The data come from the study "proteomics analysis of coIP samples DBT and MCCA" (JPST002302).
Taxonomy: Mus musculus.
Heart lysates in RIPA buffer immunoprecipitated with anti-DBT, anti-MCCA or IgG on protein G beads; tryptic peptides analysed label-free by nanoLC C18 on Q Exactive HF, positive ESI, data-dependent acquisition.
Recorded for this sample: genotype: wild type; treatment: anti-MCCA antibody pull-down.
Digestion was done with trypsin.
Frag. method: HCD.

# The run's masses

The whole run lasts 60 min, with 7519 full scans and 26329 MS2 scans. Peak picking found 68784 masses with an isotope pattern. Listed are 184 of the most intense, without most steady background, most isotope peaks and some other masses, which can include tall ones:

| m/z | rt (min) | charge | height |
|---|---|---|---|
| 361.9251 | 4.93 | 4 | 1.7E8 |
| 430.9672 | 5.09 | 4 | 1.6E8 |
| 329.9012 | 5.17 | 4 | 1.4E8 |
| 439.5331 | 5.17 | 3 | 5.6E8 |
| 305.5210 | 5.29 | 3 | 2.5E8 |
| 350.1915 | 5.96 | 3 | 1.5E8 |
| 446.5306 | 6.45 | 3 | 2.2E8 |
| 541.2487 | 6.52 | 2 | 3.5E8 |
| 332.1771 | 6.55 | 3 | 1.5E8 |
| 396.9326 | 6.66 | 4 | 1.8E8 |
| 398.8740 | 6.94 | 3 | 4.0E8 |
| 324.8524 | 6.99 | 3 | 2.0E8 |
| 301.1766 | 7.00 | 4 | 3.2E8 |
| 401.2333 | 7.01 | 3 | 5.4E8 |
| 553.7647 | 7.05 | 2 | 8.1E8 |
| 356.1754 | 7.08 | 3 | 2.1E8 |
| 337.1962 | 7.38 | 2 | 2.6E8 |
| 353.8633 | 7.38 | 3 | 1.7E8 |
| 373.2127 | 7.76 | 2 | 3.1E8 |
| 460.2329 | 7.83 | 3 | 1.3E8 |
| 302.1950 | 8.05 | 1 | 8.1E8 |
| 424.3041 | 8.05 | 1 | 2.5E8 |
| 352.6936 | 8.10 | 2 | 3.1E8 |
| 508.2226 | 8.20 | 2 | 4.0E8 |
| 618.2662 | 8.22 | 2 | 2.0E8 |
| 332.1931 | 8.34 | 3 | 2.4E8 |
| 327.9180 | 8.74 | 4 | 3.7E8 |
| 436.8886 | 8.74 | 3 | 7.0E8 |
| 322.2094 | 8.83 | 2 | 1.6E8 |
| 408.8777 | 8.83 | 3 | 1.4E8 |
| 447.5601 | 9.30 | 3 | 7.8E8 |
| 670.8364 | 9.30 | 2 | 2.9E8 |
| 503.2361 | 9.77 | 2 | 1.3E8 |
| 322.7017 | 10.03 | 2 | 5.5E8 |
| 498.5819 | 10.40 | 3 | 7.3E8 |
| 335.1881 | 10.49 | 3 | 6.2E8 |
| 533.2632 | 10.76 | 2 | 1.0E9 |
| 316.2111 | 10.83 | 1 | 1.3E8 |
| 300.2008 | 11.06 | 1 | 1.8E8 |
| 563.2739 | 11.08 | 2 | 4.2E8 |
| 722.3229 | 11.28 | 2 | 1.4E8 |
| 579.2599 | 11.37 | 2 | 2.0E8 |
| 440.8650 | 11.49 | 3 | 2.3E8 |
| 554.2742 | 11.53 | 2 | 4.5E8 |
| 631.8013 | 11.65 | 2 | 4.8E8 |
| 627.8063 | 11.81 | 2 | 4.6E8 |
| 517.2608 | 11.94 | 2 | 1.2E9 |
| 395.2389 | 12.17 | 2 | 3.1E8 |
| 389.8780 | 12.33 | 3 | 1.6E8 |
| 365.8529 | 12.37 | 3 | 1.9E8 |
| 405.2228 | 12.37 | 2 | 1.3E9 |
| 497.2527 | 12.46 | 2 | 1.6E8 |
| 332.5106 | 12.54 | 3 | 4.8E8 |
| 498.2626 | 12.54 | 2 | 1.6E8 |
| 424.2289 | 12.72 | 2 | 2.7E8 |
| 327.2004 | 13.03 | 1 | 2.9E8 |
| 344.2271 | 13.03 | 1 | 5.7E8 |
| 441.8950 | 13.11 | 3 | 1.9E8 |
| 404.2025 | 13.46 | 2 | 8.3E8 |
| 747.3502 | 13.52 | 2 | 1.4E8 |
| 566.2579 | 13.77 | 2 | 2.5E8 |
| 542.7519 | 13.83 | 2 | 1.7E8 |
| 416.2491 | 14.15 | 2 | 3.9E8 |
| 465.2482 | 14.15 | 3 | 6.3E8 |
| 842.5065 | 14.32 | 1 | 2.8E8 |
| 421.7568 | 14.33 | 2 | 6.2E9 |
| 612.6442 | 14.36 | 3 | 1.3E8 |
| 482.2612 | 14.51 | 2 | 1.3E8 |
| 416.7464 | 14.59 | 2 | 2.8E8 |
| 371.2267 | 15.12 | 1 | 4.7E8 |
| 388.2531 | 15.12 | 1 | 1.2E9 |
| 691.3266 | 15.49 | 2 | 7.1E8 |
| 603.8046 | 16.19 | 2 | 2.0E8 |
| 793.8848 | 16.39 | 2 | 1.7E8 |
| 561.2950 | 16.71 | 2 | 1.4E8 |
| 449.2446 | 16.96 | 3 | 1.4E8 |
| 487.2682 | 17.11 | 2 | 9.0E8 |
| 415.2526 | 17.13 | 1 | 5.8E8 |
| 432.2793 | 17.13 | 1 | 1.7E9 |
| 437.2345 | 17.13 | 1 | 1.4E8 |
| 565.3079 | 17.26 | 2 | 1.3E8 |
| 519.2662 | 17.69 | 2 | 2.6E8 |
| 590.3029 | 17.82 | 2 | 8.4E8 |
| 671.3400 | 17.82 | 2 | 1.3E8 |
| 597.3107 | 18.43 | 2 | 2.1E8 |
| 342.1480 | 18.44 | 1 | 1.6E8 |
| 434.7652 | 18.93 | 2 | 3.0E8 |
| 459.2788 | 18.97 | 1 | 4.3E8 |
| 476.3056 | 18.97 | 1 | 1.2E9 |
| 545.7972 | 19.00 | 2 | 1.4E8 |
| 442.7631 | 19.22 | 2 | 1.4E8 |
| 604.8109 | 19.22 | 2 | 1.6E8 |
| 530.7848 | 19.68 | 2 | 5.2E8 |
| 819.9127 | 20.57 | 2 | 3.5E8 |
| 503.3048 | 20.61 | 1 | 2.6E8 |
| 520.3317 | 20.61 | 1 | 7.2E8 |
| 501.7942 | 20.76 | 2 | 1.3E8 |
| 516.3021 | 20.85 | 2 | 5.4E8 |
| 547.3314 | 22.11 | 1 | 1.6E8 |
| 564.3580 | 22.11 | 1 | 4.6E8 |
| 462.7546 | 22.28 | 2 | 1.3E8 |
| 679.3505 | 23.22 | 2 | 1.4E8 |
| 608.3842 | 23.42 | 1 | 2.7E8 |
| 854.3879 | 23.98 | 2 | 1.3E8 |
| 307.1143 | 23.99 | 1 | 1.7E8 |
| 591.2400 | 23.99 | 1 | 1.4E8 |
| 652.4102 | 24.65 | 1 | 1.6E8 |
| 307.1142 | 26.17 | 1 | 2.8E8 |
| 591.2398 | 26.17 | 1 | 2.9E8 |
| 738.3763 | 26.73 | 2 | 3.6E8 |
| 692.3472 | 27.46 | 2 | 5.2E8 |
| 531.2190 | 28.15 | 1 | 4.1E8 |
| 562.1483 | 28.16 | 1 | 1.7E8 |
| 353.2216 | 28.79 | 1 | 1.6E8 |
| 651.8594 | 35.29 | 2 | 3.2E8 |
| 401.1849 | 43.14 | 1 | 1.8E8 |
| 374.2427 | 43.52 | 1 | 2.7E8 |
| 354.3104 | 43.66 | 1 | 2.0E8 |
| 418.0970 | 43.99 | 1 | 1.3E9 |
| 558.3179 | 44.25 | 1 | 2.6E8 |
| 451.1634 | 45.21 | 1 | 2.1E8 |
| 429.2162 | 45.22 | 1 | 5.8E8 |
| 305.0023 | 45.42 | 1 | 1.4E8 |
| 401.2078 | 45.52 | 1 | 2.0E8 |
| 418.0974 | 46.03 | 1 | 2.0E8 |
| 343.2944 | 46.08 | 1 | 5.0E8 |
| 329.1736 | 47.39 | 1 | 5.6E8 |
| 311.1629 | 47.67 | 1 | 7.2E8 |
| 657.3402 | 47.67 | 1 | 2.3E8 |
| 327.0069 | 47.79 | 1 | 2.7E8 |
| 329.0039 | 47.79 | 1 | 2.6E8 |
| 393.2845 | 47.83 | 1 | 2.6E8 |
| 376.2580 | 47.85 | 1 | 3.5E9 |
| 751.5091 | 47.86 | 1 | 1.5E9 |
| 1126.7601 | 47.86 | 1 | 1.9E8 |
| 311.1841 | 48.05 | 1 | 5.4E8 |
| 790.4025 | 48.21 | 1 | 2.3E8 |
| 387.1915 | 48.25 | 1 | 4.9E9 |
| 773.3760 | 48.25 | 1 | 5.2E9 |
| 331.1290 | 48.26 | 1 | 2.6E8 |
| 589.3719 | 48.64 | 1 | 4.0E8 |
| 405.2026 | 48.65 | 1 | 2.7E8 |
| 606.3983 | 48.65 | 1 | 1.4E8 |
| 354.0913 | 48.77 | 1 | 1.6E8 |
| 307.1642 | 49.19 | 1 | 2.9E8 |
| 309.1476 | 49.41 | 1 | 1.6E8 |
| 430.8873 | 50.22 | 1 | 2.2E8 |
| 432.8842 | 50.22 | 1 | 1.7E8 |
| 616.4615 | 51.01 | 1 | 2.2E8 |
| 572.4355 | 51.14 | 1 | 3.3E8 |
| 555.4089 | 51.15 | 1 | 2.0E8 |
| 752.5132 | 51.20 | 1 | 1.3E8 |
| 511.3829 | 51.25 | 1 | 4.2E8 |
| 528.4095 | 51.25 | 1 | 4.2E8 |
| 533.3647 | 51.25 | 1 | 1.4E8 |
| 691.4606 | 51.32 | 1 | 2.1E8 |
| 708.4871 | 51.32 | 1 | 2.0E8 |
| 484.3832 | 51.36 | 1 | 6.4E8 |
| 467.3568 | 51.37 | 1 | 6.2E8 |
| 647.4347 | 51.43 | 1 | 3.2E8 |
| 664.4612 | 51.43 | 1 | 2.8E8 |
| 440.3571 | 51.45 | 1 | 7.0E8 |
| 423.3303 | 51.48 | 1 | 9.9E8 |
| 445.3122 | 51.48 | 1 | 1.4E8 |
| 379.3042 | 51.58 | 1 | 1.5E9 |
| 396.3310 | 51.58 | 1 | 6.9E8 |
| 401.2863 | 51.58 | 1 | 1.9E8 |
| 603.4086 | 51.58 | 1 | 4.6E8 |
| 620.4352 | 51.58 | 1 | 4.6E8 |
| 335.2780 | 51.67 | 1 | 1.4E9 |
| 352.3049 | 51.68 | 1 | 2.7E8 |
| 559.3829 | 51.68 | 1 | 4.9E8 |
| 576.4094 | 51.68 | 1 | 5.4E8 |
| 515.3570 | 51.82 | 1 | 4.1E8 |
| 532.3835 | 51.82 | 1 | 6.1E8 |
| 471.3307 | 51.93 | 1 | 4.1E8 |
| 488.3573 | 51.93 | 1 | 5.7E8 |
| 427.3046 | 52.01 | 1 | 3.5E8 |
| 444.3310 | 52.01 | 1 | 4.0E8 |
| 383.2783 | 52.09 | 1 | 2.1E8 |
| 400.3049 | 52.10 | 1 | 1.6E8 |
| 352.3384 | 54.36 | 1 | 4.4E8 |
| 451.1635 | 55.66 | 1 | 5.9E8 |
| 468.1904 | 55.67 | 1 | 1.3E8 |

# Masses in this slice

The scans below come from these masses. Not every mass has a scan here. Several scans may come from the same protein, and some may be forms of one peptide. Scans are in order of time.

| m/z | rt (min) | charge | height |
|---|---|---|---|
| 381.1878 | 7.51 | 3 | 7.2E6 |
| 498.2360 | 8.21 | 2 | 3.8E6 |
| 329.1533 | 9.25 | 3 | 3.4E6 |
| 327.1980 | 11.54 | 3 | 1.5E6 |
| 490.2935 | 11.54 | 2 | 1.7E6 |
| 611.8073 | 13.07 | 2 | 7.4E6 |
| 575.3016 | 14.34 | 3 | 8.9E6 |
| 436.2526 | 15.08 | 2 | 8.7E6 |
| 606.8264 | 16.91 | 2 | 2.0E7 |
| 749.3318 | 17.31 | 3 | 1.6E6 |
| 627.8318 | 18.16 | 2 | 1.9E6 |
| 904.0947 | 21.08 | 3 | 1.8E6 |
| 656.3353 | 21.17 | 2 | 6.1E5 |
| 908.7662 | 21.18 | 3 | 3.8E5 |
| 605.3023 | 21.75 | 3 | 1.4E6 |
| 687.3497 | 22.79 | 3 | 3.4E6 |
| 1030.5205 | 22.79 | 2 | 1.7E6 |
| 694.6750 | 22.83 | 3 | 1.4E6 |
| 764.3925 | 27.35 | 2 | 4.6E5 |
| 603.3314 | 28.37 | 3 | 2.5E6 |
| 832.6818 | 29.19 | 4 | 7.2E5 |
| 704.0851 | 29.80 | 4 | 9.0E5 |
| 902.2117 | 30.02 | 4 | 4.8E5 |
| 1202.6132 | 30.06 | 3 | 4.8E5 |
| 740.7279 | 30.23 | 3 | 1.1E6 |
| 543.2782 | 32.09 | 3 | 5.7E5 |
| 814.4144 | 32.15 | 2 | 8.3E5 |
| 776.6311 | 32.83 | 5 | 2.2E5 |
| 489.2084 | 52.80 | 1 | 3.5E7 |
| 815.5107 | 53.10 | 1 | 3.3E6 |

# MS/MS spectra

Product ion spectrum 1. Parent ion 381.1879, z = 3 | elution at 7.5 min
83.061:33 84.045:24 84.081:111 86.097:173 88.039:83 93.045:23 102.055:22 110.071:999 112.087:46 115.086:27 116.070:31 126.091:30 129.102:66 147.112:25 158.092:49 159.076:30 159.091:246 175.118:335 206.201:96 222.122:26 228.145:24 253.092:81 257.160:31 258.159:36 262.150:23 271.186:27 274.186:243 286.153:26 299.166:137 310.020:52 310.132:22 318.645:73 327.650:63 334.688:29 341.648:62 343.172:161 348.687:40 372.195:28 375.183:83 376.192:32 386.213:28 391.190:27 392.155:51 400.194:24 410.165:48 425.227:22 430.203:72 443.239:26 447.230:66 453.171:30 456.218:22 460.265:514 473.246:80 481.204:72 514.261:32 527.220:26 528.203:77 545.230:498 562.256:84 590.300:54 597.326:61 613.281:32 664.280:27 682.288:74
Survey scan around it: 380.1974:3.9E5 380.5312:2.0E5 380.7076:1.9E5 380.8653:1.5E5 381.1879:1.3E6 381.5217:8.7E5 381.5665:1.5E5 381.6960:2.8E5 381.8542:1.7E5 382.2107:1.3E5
Fragment ions: y1 at 175.118, y2 at 274.186, y3 at 460.265, y4 at 597.326, y4^2 at 299.166, y6^2 at 400.194, b2 at 228.145, b3 at 343.172, b4 at 430.203, b5 at 545.230, b6 at 682.288, b6^2 at 341.648, y1-17 at 158.092, y2-17 at 257.160, y3-17 at 443.239, y3-17^2 at 222.122, y6-18^2 at 391.190, b5-18 at 527.220, b5-17 at 528.203, b6-18 at 664.280, precursor-18^3 at 375.183, int DH at 253.092, int WV-28 at 258.159, int WV at 286.153, D immonium at 88.039, H immonium at 110.071, R-17 immonium at 112.087, W immonium at 159.091
Peptide call: RADSDHWVR
Certainty: 99%

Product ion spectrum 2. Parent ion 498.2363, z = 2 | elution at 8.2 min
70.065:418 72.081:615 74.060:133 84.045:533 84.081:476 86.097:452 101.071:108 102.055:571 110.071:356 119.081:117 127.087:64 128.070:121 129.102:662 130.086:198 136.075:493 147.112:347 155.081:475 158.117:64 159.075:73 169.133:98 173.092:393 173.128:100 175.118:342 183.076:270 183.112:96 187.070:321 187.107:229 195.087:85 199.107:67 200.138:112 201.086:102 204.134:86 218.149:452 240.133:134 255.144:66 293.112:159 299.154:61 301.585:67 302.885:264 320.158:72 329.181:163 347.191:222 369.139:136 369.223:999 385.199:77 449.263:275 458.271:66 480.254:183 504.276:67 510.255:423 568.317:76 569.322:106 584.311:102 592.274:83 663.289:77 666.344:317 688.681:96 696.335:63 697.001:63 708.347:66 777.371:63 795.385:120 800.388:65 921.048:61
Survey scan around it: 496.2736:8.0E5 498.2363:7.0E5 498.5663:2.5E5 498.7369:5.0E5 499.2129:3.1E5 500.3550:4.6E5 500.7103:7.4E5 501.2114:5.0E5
Fragment ions: y1 at 147.112, y2 at 218.149, y3 at 347.191, y4 at 510.255, y6 at 666.344, y7 at 795.385, b2 at 201.086, y1-18 at 129.102, y1-17 at 130.086, y2-18 at 200.138, y3-18 at 329.181, y7-18 at 777.371, b2-18 at 183.076, b4-18 at 369.139, a1 at 102.055, a2 at 173.092, int GVY at 320.158, V immonium at 72.081, E-18 immonium at 84.045, K-17 immonium at 84.081, Y immonium at 136.075
Peptide call: EAEGVYEAK
Certainty: 99%

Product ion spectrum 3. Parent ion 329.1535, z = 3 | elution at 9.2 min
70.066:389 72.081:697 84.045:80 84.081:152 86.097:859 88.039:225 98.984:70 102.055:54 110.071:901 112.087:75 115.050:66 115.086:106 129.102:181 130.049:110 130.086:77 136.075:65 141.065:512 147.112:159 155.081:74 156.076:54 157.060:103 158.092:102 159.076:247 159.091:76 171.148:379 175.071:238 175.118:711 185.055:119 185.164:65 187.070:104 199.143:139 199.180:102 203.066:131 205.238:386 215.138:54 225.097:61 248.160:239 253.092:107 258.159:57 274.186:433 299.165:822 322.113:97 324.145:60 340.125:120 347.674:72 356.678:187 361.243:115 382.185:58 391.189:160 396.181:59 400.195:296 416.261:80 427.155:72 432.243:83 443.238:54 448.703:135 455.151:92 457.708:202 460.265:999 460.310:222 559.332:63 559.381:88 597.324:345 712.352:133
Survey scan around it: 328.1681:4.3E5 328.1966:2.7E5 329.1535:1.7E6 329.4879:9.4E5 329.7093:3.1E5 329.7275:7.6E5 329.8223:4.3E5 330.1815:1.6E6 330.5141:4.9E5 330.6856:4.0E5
Compared with scan 1, the neutral mass is about 156.10 Da lighter. The peaks in common include scan 1's y1, y2, y3, y4, y4^2 and y6^2. Shifted by that mass: that scan's b3 to 187.070 (b2 here).
Fragment ions: y1 at 175.118, y2 at 274.186, y3 at 460.265, y4 at 597.324, y4^2 at 299.165, y5 at 712.352, y5^2 at 356.678, y6^2 at 400.195, y7^2 at 457.708, b2 at 187.070, y1-17 at 158.092, y3-17 at 443.238, y5-18^2 at 347.674, y6-18^2 at 391.189, y7-18^2 at 448.703, a2 at 159.076, int DS-28 at 175.071, int DS-18 at 185.055, int DS at 203.066, int DH-28 at 225.097, int DH at 253.092, int SDH-18 at 322.113, int HW at 324.145, int SDH at 340.125, int DSDH at 455.151, V immonium at 72.081, D immonium at 88.039, H immonium at 110.071, R-17 immonium at 112.087, W immonium at 159.091
Peptide call: ADSDHWVR
Certainty: 99%

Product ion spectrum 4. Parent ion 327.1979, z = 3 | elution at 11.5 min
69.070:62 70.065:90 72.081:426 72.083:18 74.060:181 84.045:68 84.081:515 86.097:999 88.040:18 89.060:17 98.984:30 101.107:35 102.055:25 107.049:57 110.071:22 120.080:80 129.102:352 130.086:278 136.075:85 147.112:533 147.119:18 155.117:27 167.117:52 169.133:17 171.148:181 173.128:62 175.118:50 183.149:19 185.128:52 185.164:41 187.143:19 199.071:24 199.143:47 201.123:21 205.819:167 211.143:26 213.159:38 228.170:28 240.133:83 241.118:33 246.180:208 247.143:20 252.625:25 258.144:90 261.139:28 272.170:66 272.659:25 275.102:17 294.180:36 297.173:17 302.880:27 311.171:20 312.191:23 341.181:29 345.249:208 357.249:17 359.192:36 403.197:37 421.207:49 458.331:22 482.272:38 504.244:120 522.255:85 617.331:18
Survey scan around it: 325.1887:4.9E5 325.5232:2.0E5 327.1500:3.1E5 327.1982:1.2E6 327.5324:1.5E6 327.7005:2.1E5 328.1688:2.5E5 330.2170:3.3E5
Fragment ions: y1 at 147.112, y1^2 at 74.060, y2 at 246.180, y3 at 345.249, y3^2 at 173.128, y4 at 458.331, b2 at 258.144, b3 at 421.207, b4 at 522.255, y1-18 at 129.102, y1-17 at 130.086, y2-18 at 228.170, b2-18 at 240.133, b2-17 at 241.118, b3-18 at 403.197, b4-18 at 504.244, b4-18^2 at 252.625, b5-18 at 617.331, b6-17^2 at 359.192, a1 at 101.107, int VV-28 at 171.148, int IV-28 at 185.164, int VV at 199.143, int IV at 213.159, V immonium at 72.081, E-18 immonium at 84.045, K-17 immonium at 84.081, L/I immonium at 86.097, E immonium at 102.055, Y immonium at 136.075
Peptide call: KEYTIVVK
Certainty: 99%

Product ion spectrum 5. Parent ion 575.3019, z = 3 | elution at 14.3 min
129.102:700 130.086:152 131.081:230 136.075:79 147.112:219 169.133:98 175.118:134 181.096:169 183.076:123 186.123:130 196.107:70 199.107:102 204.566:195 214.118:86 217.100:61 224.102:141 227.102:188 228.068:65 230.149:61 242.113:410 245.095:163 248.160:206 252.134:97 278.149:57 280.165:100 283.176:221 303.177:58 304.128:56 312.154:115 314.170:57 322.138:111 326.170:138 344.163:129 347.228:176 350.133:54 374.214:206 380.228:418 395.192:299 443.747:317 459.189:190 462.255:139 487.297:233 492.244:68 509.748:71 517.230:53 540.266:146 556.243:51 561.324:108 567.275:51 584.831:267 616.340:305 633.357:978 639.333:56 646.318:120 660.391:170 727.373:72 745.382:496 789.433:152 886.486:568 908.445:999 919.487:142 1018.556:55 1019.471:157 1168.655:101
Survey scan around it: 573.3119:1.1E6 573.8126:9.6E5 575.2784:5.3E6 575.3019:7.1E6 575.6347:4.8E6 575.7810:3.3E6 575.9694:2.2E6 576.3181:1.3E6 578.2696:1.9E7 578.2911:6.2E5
Fragment ions: y1 at 147.112, y2 at 248.160, y3 at 347.228, y4 at 462.255, y5 at 561.324, y6 at 660.391, y7 at 789.433, y8 at 886.486, y8^2 at 443.747, y11 at 1168.655, y11^2 at 584.831, y12^2 at 633.357, b2 at 245.095, b3 at 344.163, b4 at 459.189, b5 at 556.243, y1-18 at 129.102, y1-17 at 130.086, y2-18 at 230.149, b2-64 at 181.096, b3-64 at 280.165, b4-64 at 395.192, b5-64 at 492.244, b7-64 at 646.318, a2 at 217.100, int PPG at 252.134, int PGK at 283.176, int PVD at 312.154, int VVD at 314.170, int PEV at 326.170, int PPGK at 380.228, int PEVVD at 540.266, int PEVVDV at 639.333
Peptide call: M[+15.9949]PVDPPGKPEVVDVTK
Certainty: 99%

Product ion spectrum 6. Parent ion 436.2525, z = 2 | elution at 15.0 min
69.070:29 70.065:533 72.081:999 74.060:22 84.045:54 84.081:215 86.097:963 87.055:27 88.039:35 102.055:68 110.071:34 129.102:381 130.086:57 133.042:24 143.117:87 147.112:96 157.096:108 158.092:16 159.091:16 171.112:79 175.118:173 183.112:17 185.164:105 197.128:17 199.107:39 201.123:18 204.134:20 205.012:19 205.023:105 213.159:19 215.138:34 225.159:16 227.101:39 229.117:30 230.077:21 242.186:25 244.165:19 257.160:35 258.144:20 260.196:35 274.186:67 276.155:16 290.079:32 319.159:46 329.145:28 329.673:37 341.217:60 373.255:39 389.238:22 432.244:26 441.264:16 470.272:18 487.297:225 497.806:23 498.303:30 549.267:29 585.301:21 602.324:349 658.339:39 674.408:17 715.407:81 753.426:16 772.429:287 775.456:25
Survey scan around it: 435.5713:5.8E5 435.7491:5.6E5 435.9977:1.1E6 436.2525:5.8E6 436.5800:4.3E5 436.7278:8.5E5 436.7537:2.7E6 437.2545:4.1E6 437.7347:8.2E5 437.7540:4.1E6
Fragment ions: y1 at 175.118, y2 at 274.186, y3 at 373.255, y4 at 487.297, y5 at 602.324, y6 at 715.407, y7 at 772.429, b2 at 157.096, y1-17 at 158.092, y2-17 at 257.160, y4-17 at 470.272, y5-17 at 585.301, a2 at 129.102, a3 at 242.186, int GI-28 at 143.117, int GI at 171.112, int ID-28 at 201.123, int ID at 229.117, int DN at 230.077, int DNV at 329.145, V immonium at 72.081, L/I immonium at 86.097, N immonium at 87.055, D immonium at 88.039
Peptide call: VGIDNVVR
Certainty: 99%

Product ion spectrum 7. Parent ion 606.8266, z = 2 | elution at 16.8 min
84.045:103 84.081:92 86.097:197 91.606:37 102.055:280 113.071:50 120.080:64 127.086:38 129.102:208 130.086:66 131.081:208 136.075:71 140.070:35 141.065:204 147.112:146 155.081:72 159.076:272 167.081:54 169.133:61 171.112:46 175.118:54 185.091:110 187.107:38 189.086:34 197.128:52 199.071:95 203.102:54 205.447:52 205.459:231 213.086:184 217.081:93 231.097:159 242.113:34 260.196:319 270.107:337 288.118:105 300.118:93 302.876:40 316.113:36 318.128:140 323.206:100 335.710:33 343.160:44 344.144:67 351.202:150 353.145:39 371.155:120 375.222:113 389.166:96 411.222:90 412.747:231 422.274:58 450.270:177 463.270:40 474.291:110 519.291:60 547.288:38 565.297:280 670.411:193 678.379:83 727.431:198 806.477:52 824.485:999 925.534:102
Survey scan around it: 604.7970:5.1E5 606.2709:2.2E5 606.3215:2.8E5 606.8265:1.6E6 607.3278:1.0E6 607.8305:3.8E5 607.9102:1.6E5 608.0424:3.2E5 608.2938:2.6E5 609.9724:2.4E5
Fragment ions: y1 at 147.112, y2 at 260.196, y3 at 375.222, y4 at 474.291, y6 at 670.411, y6^2 at 335.710, y7 at 727.431, y8 at 824.485, y8^2 at 412.747, y9 at 925.534, y9^2 at 463.270, b2 at 159.076, b3 at 288.118, b4 at 389.166, y1-18 at 129.102, y1-17 at 130.086, y8-18 at 806.477, b2-18 at 141.065, b3-18 at 270.107, b4-18 at 371.155, a2 at 131.081, int PG-28 at 127.086, int PG at 155.081, int PV-28 at 169.133, int SE-28 at 189.086, int PV at 197.128, int SE-18 at 199.071, int ET-28 at 203.102, int ET-18 at 213.086, int SE at 217.081, int ET at 231.097, int SET-18 at 300.118, int SET at 318.128, int PGPV at 351.202, int PVVD at 411.222, int PGPVV at 450.270, int PGPVVD at 565.297, E-18 immonium at 84.045, K-17 immonium at 84.081, L/I immonium at 86.097, E immonium at 102.055
Peptide call: ASETPGPVVDLK
Certainty: 99%

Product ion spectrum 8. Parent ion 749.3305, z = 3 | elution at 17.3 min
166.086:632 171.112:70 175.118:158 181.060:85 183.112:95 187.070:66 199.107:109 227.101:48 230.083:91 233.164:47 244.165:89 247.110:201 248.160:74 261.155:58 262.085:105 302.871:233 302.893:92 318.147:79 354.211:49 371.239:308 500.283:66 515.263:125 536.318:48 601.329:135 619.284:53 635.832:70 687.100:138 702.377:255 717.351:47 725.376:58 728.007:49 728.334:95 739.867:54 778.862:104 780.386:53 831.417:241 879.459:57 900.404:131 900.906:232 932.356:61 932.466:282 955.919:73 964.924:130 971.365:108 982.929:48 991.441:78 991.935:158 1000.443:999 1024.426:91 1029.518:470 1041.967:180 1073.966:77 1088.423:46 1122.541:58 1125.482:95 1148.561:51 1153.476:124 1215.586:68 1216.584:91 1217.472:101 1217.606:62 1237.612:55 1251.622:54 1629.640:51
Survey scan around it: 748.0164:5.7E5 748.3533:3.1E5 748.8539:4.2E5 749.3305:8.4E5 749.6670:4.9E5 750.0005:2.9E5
Fragment ions: y1 at 175.118, y3 at 371.239, y4 at 500.283, y5 at 601.329, y6 at 702.377, y7 at 831.417, y8 at 932.466, y9 at 1029.518, y9^2 at 515.263, y11 at 1215.586, y16^2 at 900.404, y17^2 at 964.924, y18^2 at 1000.443, y19^2 at 1073.966, b2 at 247.110, b3 at 318.147, b10 at 1088.423, b11 at 1217.472, y3-17 at 354.211, y17-18^2 at 955.919, y18-18^2 at 991.441, y18-17^2 at 991.935, y19-64^2 at 1041.967, b2-64 at 183.112, b10-64 at 1024.426, b11-64 at 1153.476, int PT-28 at 171.112, int GE at 187.070, int PT at 199.107, int EP at 227.101, y16^2 M+1 at 900.906, y11 M+1 at 1216.584
Peptide call: VM[+15.9949]AENEYGVGEPTETTEPVR with a sodium ion in place of a proton (+21.982 Da); the site is not settled
Certainty: 90%

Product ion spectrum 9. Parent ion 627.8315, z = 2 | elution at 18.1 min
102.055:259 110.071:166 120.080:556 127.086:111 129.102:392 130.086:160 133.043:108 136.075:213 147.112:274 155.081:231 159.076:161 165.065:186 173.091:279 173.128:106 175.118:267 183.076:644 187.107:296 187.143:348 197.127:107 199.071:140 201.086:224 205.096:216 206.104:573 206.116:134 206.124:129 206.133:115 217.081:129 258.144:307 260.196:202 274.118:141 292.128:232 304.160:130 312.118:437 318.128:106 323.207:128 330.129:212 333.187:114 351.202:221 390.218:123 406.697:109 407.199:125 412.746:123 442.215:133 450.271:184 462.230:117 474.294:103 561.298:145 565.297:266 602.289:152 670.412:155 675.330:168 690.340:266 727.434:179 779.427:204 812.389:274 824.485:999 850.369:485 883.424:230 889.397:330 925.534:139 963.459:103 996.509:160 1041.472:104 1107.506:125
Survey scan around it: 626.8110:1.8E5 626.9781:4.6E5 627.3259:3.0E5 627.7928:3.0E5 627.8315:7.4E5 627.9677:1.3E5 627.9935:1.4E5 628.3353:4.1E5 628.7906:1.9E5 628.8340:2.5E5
Compared with scan 7, this peptide measures about 42.01 Da heavier. The peaks in common include scan 7's y1, y2, y4, y6, y7, y8, y8^2 and y9. Shifted by that mass: scan 7's b2 to 201.086, b3 to 330.129.
Fragment ions: y1 at 147.112, y2 at 260.196, y4 at 474.294, y6 at 670.412, y7 at 727.434, y8 at 824.485, y8^2 at 412.746, y9 at 925.534, b2 at 201.086, b3 at 330.129, y1-18 at 129.102, y1-17 at 130.086, b2-18 at 183.076, b3-18 at 312.118, a2 at 173.091, int SET at 318.128, int PGPV at 351.202, int PGPVV at 450.271, int PGPVVD at 565.297, E immonium at 102.055
Peptide call: [+42.0106]-ASETPGPVVDLK
Certainty: 85%
Other contenders: none of these - 15%

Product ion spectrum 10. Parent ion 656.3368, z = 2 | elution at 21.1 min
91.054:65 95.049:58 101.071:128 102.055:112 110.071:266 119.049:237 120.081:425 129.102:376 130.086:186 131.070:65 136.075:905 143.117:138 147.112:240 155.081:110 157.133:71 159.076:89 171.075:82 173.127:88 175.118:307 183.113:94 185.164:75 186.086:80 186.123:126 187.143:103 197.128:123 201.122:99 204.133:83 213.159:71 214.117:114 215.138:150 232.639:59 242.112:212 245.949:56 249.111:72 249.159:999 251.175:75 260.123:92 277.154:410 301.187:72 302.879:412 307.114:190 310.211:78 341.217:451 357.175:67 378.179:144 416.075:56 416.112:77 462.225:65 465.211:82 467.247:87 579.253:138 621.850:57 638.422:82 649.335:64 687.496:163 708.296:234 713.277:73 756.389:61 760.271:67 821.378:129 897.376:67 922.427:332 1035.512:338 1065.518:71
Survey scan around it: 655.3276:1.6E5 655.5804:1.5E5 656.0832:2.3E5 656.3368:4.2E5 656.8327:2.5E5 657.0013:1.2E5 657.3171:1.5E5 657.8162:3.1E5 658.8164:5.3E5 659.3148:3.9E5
Fragment ions: y1 at 147.112, y2 at 204.133, y3 at 378.179, y4 at 465.211, y5 at 579.253, y6 at 708.296, y7 at 821.378, y8 at 922.427, y9 at 1035.512, b2 at 277.154, y1-18 at 129.102, y1-17 at 130.086, y2-18 at 186.123, a2 at 249.159, int LEN at 357.175, E immonium at 102.055, Y immonium at 136.075
Peptide call: YILTLENSC[+71.0371]GK
Certainty: 90%

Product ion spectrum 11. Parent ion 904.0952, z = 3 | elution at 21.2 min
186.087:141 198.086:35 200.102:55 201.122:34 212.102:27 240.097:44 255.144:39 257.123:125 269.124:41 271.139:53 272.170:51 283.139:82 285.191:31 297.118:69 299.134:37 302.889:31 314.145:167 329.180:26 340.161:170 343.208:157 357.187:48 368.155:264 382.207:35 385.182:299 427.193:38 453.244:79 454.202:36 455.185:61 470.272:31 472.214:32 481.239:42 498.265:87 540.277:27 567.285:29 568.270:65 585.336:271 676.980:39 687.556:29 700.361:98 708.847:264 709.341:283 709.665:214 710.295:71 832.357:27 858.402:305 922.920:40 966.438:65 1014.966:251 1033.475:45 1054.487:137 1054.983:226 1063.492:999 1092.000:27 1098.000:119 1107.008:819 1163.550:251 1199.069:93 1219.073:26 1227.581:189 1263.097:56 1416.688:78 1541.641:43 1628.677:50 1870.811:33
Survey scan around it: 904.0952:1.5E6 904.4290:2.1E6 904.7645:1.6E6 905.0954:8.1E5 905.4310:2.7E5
Fragment ions: y2 at 272.170, y3 at 343.208, y5 at 585.336, y6 at 700.361, y12 at 1416.688, y12^2 at 708.847, y15^2 at 858.402, y16^2 at 922.920, y17^2 at 966.438, y18^2 at 1014.966, y20^2 at 1107.008, y21^2 at 1163.550, y22^2 at 1199.069, y23^2 at 1227.581, y24^2 at 1263.097, b2 at 186.087, b3 at 257.123, b4 at 314.145, b5 at 385.182, b6 at 498.265, y2-17 at 255.144, y20-18^2 at 1098.000, y23-17^2 at 1219.073, b3-17 at 240.097, b4-17 at 297.118, b5-17 at 368.155, b6-17 at 481.239, b7-18 at 567.285, b7-17 at 568.270, a5 at 357.187, a6 at 470.272, int AAG at 200.102, int IS at 201.122, int AAGA at 271.139, int GAIS at 329.180
Peptide call: NAAGAISPPSEPSDAITC[+57.0215]RDDLEAPR
Certainty: 99%

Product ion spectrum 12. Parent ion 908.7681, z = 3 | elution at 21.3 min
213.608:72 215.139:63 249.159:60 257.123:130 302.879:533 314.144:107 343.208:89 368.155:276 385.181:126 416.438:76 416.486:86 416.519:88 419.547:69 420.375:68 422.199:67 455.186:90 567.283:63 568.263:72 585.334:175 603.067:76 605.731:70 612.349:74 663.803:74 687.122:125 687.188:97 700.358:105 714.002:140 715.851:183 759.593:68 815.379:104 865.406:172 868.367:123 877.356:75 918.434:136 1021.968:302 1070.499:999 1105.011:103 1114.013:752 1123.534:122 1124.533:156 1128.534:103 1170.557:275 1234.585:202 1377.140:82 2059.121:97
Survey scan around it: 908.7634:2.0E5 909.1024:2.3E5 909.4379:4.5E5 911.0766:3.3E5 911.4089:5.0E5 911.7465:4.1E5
Fragment ions: y3 at 343.208, y5 at 585.334, y6 at 700.358, y7 at 815.379, y12^2 at 715.851, y15^2 at 865.406, y18^2 at 1021.968, y20^2 at 1114.013, y21^2 at 1170.557, y23^2 at 1234.585, b3 at 257.123, b4 at 314.144, b5 at 385.181, y20-18^2 at 1105.011, b5-17 at 368.155, b7-18 at 567.283, b7-17 at 568.263, int IT at 215.139
Peptide call: NAAGAISPPSEPSDAITC[+57.0215]R[+14.0157]DDLEAPR
Certainty: 25%
Other contenders: NAAGAISPPSEPSDAITC[+57.0215]RD[+14.0157]DLEAPR - 10%; none of these - 65%
Too few site-determining ions to place the modification firmly.

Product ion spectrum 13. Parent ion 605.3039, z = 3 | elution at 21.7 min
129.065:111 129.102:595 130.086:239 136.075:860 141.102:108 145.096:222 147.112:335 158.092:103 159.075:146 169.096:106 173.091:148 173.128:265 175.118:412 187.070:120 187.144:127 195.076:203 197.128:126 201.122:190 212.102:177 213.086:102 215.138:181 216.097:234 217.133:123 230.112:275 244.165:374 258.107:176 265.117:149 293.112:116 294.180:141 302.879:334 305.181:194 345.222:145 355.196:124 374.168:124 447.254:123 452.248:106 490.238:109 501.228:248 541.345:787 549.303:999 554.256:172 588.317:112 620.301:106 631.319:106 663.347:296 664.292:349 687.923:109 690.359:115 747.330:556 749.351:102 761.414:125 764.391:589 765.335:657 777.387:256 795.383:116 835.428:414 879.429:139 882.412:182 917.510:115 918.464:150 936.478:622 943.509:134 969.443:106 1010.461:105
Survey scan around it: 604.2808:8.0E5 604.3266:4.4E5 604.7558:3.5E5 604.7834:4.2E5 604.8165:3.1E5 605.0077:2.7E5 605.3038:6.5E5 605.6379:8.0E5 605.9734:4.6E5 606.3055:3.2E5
Fragment ions: y1 at 147.112, y3 at 305.181, y4 at 452.248, y5 at 549.303, y6 at 663.347, y7 at 764.391, y8 at 835.428, y9 at 936.478, b5 at 501.228, b6 at 664.292, b7 at 765.335, b9^2 at 490.238, y1-18 at 129.102, y1-17 at 130.086, y9-18 at 918.464, b7-18 at 747.330, b7-18^2 at 374.168, int AG at 129.065, int TA-28 at 145.096, int GT at 159.075, int TA at 173.091, int DA at 187.070, int TI-28 at 187.144, int TI-18 at 197.128, int NP at 212.102, int TI at 215.138, int TN at 216.097, int AGE at 258.107, int YT at 265.117, int EY at 293.112, Y immonium at 136.075
Peptide call: KDAGEYTITATNPFGTK
Certainty: 99%

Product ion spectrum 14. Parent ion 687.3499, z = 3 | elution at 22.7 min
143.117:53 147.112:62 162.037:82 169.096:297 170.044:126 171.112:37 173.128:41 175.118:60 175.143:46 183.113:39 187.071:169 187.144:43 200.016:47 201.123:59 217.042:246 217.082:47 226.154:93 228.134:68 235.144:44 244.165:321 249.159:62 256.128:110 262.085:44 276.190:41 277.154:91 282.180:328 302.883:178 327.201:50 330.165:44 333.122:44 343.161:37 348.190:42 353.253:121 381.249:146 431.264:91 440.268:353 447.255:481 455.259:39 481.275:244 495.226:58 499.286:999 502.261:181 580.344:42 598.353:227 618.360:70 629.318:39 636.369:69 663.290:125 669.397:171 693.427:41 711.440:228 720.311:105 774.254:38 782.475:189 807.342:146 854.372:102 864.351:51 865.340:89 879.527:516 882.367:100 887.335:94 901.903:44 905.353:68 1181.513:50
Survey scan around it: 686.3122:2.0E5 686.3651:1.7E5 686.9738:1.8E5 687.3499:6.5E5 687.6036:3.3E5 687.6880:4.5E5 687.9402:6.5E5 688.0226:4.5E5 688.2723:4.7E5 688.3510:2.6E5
Fragment ions: y1 at 147.112, y2 at 244.165, y5 at 499.286, y6 at 598.353, y7 at 711.440, y8 at 782.475, y9 at 879.527, y9^2 at 440.268, b2 at 277.154, b3 at 348.190, b4 at 495.226, b8 at 882.367, b11 at 1181.513, y2-18 at 226.154, y3-18 at 327.201, y5-18 at 481.275, y6-18 at 580.344, y7-18 at 693.427, y9-18^2 at 431.264, b8-18 at 864.351, b8-17 at 865.340, a2 at 249.159, a8 at 854.372, int GL-28 at 143.117, int PA at 169.096, int GL at 171.112, int EG at 187.071, int SE at 217.082, int GLG at 228.134, int PGT at 256.128, int M[+15.9949]N at 262.085, int PAL at 282.180, int AM[+15.9949]N at 333.122, int PALV at 381.249
Peptide call: IYAM[+15.9949]NSEGLGEPALVPGTPK
Certainty: 99%

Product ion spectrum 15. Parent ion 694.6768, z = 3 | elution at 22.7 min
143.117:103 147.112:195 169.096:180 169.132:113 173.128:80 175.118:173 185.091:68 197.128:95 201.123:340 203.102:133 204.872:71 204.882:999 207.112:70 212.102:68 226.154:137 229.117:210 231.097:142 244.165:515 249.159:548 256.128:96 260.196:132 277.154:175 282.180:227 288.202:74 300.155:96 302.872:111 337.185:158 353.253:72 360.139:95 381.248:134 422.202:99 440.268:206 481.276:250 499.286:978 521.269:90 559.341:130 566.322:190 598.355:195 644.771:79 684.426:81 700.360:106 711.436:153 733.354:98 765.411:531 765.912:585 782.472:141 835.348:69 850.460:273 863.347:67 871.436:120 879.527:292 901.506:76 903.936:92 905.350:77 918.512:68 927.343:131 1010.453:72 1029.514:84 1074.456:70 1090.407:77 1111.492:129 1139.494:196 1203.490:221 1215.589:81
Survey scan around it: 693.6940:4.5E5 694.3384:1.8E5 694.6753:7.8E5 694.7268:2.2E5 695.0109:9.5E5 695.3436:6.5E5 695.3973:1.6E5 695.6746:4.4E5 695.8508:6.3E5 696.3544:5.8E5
Fragment ions: y1 at 147.112, y2 at 244.165, y5 at 499.286, y6 at 598.355, y7 at 711.436, y8 at 782.472, y9 at 879.527, y9^2 at 440.268, b2 at 277.154, b10 at 1074.456, b11 at 1203.490, y2-18 at 226.154, y5-18 at 481.276, b10-64 at 1010.453, b11-64 at 1139.494, a2 at 249.159, int PGT at 256.128, int PAL at 282.180, int LGE at 300.155, int PALV at 381.248
Peptide call: IYAM[+15.9949]NSEGLGEPALVPGTPK, carrying a sodium ion in place of a proton (+21.982 Da) at an undetermined site
Certainty: 40%
Other contenders: none of these - 60%

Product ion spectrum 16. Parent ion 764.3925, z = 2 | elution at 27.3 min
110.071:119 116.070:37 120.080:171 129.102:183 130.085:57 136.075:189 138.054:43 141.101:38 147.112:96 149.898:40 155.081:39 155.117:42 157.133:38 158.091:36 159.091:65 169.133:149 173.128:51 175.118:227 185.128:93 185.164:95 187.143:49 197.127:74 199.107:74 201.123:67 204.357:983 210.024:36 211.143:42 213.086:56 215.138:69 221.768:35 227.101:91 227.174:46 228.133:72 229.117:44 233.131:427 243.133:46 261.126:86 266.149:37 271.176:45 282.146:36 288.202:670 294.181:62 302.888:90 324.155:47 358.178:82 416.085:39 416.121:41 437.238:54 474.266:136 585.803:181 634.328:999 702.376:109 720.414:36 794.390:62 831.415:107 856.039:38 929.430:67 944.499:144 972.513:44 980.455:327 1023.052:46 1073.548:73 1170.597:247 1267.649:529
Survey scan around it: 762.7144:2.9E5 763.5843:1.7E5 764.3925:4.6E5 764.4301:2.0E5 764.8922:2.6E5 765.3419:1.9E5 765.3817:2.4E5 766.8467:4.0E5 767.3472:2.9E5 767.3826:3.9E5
Fragment ions: y1 at 175.118, y2 at 288.202, y4 at 474.266, y6 at 702.376, y7 at 831.415, y8 at 944.499, y9 at 1073.548, y10 at 1170.597, y10^2 at 585.803, y11 at 1267.649, y11^2 at 634.328, b2 at 261.126, b3 at 358.178, y1-17 at 158.091, y2-17 at 271.176, b2-64 at 197.127, b3-64 at 294.181, a2 at 233.131, int PE-28 at 199.107, int LD-28 at 201.123, int LP at 211.143, int EI-28 at 215.138, int PE at 227.101, int LD at 229.117, int EI at 243.133, int PPE at 324.155, int LPPE at 437.238
Peptide call: M[+15.9949]LPPEIELDADLR
Certainty: 90%

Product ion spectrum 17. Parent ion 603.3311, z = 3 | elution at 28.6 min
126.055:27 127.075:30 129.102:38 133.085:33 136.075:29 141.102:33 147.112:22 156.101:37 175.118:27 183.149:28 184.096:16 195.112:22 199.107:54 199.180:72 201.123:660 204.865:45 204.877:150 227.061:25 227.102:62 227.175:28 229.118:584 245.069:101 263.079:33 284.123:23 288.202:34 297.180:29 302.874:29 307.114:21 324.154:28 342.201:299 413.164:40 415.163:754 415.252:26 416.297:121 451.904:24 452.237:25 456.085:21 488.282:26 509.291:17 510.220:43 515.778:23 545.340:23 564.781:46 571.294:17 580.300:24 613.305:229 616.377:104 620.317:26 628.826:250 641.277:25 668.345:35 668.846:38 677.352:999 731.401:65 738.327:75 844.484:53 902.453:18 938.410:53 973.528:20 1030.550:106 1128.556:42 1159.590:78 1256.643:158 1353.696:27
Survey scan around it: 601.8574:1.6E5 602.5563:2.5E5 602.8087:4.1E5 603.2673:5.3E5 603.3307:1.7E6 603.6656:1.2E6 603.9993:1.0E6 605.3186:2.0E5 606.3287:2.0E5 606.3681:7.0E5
Fragment ions: y1 at 147.112, y3 at 416.297, y4 at 545.340, y5 at 616.377, y6 at 731.401, y7 at 844.484, y8 at 973.528, y9 at 1030.550, y9^2 at 515.778, y10 at 1159.590, y10^2 at 580.300, y11 at 1256.643, y11^2 at 628.826, y12 at 1353.696, y12^2 at 677.352, b2 at 229.118, b3 at 342.201, y1-18 at 129.102, y10-18^2 at 571.294, y11-17^2 at 620.317, y12-18^2 at 668.345, a2 at 201.123, int PP at 195.112, int PE-28 at 199.107, int IL-28 at 199.180, int PE at 227.102, int IL at 227.175, int PEG at 284.123, int PPE at 324.154, int PEGE at 413.164, int PPEGE at 510.220, int PEGELD at 641.277, y12-18^2 M+1 at 668.846
Peptide call: DILIPPEGELDAELRK
Certainty: 99%

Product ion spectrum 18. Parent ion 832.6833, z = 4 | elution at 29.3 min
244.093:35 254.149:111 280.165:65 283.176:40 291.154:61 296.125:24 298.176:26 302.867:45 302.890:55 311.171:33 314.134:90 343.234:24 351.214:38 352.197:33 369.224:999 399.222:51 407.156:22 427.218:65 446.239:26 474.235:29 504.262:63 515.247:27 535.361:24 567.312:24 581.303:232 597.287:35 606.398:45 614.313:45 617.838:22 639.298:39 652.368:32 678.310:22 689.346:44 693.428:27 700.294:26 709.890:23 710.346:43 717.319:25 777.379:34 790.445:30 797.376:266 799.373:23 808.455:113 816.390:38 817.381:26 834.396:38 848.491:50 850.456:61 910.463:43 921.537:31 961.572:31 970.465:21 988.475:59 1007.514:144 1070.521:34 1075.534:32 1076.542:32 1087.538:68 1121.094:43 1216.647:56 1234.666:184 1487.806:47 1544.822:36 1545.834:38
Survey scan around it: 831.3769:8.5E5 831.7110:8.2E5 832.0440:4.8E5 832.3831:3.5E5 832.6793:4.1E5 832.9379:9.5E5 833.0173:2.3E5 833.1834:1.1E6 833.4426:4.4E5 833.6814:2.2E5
Fragment ions: y3 at 369.224, y5 at 581.303, y5^2 at 291.154, y6 at 710.346, y7 at 797.376, y8 at 910.463, y9 at 1007.514, y9^2 at 504.262, y21^2 at 1121.094, b6 at 614.313, b7 at 777.379, b8 at 834.396, b10 at 988.475, b11 at 1087.538, y3-18 at 351.214, y3-17 at 352.197, y16-18^2 at 850.456, b3-18 at 254.149, b6-17 at 597.287, b8-18 at 816.390, b10-18 at 970.465, b11-17 at 1070.521, int NE at 244.093, int VPT-18 at 280.165, int PTD-18 at 296.125, int VPT at 298.176, int GPGV at 311.171, int PTD at 314.134, int NEY at 407.156, int PTDI at 427.218, int PKPVL at 535.361, int PKPVLA at 606.398, int PLSEPD at 639.298, int PTDIPK at 652.368
Peptide call: VTAVNEYGPGVPTDIPKPVLASDPLSEPDPPR
Certainty: 90%

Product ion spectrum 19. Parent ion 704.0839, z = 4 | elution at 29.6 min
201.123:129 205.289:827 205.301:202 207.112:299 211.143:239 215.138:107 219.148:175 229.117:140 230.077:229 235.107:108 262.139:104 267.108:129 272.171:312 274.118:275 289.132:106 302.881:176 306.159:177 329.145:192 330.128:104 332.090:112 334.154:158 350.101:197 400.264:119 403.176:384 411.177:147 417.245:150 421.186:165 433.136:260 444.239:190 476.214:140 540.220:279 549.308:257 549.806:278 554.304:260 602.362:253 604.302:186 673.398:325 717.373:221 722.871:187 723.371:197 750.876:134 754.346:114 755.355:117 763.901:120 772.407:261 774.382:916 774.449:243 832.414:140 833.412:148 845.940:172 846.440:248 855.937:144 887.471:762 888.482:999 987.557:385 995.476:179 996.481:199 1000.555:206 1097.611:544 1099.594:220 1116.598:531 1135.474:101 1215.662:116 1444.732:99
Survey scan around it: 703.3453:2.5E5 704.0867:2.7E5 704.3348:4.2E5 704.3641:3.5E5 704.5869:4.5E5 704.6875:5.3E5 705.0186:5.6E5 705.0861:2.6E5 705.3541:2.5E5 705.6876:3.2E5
Fragment ions: y3 at 417.245, y4 at 554.304, y5 at 717.373, y6 at 774.382, y7 at 887.471, y7^2 at 444.239, y8 at 1000.555, y9 at 1097.611, y9^2 at 549.308, y14^2 at 750.876, y16^2 at 855.937, b3 at 350.101, b3-18 at 332.090, b4-18 at 433.136, int DGG at 230.077, int SWH at 411.177, int SWHE at 540.220, y9^2 M+1 at 549.806
Peptide call: DSM[+15.9949]TISWHEPLSDGGSPILGYHIER
Certainty: 90%

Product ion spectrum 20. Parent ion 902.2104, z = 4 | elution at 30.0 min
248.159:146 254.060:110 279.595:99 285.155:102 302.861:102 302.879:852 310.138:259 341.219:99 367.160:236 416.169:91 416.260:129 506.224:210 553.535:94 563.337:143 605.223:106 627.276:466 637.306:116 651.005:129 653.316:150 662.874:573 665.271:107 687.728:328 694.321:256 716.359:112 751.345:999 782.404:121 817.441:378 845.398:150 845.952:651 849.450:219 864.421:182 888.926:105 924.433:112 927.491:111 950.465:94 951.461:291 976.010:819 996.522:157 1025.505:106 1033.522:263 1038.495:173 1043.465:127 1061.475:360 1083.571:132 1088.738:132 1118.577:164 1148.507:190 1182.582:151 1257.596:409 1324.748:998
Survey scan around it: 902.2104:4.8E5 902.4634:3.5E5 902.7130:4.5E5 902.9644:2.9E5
Fragment ions: y2 at 248.159, y5 at 563.337, y12 at 1324.748, y12^2 at 662.874, y15^2 at 817.441, y16^2 at 845.952, y17^2 at 927.491, y18^2 at 976.010, y18^3 at 651.005, y19^2 at 1033.522, y21^2 at 1118.577, b5 at 506.224, b7 at 716.359, b8 at 845.398, b10 at 1061.475, b12 at 1257.596, b10-18 at 1043.465, int PPD at 310.138, int GPPD at 367.160, int PYGPPD at 627.276, int PLESEP at 653.316
Peptide call: YGVGEPLESEPVLAVDPYGPPDPPKNPEVTTITK
Certainty: 90%

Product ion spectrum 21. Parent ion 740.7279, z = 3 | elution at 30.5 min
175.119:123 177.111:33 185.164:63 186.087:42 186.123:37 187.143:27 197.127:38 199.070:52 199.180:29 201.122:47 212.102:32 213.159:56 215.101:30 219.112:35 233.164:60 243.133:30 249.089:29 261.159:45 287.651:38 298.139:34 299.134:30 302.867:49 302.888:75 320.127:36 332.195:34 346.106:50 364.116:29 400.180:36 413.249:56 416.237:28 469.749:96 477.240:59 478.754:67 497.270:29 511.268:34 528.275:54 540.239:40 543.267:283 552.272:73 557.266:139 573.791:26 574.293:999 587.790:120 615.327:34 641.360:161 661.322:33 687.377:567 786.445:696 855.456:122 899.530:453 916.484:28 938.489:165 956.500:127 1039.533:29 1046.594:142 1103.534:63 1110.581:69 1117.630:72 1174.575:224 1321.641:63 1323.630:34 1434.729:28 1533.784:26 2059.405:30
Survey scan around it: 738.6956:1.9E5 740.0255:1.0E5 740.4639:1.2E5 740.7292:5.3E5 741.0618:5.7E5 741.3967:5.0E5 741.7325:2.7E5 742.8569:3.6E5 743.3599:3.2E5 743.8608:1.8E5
Fragment ions: y1 at 175.119, y4 at 477.240, y5 at 574.293, y5^2 at 287.651, y6 at 687.377, y7 at 786.445, y8 at 899.530, y9 at 1046.594, y10 at 1117.630, b2 at 186.123, b4 at 413.249, b5 at 528.275, b6 at 641.360, b8 at 855.456, b9 at 956.500, b9^2 at 478.754, b10 at 1103.534, b10^2 at 552.272, b11 at 1174.575, b11^2 at 587.790, b12 at 1321.641, b12^2 at 661.322, b13 at 1434.729, b14 at 1533.784, y5-17 at 557.266, b9-18 at 938.489, b9-18^2 at 469.749, b10-64 at 1039.533, b10-18^2 at 543.267, precursor^2 at 1110.581, int LV-28 at 185.164, int GQ at 186.087, int PN at 212.102, int LV at 213.159, int VD at 215.101, int AF at 219.112, int FL-28 at 233.164, int TM[+15.9949] at 249.089, int FL at 261.159, int PNS at 299.134, int TM[+15.9949]A at 320.127, int AFL at 332.195, int DTM[+15.9949]-18 at 346.106, int DTM[+15.9949] at 364.116, int GQVD at 400.180
Peptide call: KGQVDLVDTM[+15.9949]AFLVIPNSTR
Certainty: 99%

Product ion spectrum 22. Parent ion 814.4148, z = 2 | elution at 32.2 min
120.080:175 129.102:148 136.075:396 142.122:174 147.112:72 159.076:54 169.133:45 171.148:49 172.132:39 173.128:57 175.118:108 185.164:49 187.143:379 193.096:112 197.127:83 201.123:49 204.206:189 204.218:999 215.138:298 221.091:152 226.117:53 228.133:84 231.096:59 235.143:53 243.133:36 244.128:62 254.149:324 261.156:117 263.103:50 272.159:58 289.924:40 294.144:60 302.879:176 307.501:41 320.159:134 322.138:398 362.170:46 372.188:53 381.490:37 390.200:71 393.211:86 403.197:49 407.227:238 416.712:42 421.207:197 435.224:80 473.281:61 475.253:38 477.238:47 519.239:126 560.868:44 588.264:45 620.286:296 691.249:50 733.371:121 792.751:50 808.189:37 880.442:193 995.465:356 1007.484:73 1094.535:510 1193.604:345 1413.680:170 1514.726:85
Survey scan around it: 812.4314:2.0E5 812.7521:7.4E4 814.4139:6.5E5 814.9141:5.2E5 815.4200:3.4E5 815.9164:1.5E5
Fragment ions: y1 at 147.112, y2 at 261.156, y3 at 390.200, y4 at 519.239, y5 at 620.286, y6 at 733.371, y7 at 880.442, y8 at 995.465, y9 at 1094.535, y10 at 1193.604, y12 at 1413.680, y13 at 1514.726, b2 at 215.138, b3 at 272.159, b4 at 435.224, y1-18 at 129.102, y2-17 at 244.128, y3-18 at 372.188, b2-18 at 197.127, b3-18 at 254.149, a2 at 187.143, a4 at 407.227, int TG at 159.076, int GY-28 at 193.096, int GY at 221.091, int TE at 231.096, int DF at 263.103, int GYV at 320.159, int TGY at 322.138, int VDF at 362.170, int TGYV at 421.207, int VDFL at 475.253, F immonium at 120.080, Y immonium at 136.075
Peptide call: ITGYVVDFLTEENK
Certainty: 99%

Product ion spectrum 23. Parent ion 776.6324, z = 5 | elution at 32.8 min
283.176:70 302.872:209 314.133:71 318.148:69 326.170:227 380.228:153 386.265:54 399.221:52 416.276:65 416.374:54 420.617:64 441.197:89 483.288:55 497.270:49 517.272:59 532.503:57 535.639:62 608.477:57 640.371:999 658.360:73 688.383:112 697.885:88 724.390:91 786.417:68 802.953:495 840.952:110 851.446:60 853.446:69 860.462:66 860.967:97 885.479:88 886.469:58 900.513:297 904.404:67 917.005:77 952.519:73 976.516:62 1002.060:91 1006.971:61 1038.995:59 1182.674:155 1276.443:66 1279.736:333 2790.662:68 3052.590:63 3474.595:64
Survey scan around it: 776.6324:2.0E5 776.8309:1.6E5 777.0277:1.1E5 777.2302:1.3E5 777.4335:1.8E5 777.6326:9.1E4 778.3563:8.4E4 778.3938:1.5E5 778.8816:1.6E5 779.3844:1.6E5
Fragment ions: y8 at 900.513, y11 at 1182.674, y12 at 1279.736, y12^2 at 640.371, y13^2 at 697.885, y15^2 at 802.953, y15^3 at 535.639, y16^2 at 860.462, y17^2 at 917.005, y18^2 at 952.519, y19^2 at 1002.060, b3 at 318.148, b6 at 658.360, b8 at 786.417, b9 at 885.479, b17^2 at 840.952, int GKP at 283.176, int PSE at 314.133, int EPV at 326.170, int PPGK at 380.228, int VALD at 399.221, int DPID at 441.197, y16^2 M+1 at 860.967
Peptide call: VM[+15.9949]AINLAGVGKPSLPSEPVVALDPIDPPGKPEVISVTR
Certainty: 90%

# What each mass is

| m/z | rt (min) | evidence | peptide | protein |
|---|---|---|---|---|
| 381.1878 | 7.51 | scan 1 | RADSDHWVR | Ttn |
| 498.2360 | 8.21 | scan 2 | EAEGVYEAK | Ttn |
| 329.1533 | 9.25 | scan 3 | ADSDHWVR | Ttn |
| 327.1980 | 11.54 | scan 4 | KEYTIVVK | Ttn |
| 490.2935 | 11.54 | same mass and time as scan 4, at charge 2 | KEYTIVVK | Ttn |
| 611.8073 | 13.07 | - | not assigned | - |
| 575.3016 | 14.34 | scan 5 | M[+15.9949]PVDPPGKPEVVDVTK | Ttn |
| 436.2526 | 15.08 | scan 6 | VGIDNVVR | Ttn |
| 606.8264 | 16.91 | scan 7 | ASETPGPVVDLK | Ttn |
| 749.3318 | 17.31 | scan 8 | VM[+15.9949]AENEYGVGEPTETTEPVR plus a sodium ion in place of a proton (+21.982 Da), site not determined | Ttn |
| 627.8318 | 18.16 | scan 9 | [+42.0106]-ASETPGPVVDLK | Ttn |
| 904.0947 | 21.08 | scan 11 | NAAGAISPPSEPSDAITC[+57.0215]RDDLEAPR | Ttn |
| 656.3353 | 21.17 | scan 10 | YILTLENSC[+71.0371]GK | Ttn |
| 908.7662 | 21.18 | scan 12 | NAAGAISPPSEPSDAITC[+57.0215]R[+14.0157]DDLEAPR (only a guess) | Ttn, if the peptide is right |
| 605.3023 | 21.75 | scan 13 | KDAGEYTITATNPFGTK | Ttn |
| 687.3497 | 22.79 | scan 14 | IYAM[+15.9949]NSEGLGEPALVPGTPK | Ttn |
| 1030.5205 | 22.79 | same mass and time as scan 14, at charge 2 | IYAM[+15.9949]NSEGLGEPALVPGTPK | Ttn |
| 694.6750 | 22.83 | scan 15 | IYAM[+15.9949]NSEGLGEPALVPGTPK + a sodium ion in place of a proton (+21.982 Da) (site open) (only a guess) | Ttn, if the peptide is right |
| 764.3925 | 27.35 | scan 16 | M[+15.9949]LPPEIELDADLR | Ttn |
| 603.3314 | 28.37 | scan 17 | DILIPPEGELDAELRK | Ttn |
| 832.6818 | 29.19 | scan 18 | VTAVNEYGPGVPTDIPKPVLASDPLSEPDPPR | Ttn |
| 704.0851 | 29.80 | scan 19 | DSM[+15.9949]TISWHEPLSDGGSPILGYHIER | Ttn |
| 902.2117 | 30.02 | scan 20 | YGVGEPLESEPVLAVDPYGPPDPPKNPEVTTITK | Ttn |
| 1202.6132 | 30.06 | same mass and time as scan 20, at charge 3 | YGVGEPLESEPVLAVDPYGPPDPPKNPEVTTITK | Ttn |
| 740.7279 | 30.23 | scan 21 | KGQVDLVDTM[+15.9949]AFLVIPNSTR | Ttn |
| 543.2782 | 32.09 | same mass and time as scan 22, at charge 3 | ITGYVVDFLTEENK | Ttn |
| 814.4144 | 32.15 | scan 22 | ITGYVVDFLTEENK | Ttn |
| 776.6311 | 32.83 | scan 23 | VM[+15.9949]AINLAGVGKPSLPSEPVVALDPIDPPGKPEVISVTR | Ttn |
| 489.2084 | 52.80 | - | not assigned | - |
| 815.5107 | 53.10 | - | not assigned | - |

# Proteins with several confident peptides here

- Scans 1, 2, 3, 4, 5, 6, 7, 8, 9, 10, 11, 13, 14, 16, 17, 18, 19, 20, 21, 22 and 23: 20 peptides of Titin (Ttn, A2ASS6). These scans cover residues 20432-20459, 20561-20592, 20675-20683, 20977-20992, 21418-21426, 21475-21490, 21553-21571, 21669-21680, 21704-21717, 22039-22076, 22234-22250, 22730-22749, 23062-23086, 23224-23249, 23424-23457, 23620-23639 and 23644-23656 of its 35213 residues. Scans 12 and 15 may belong here too.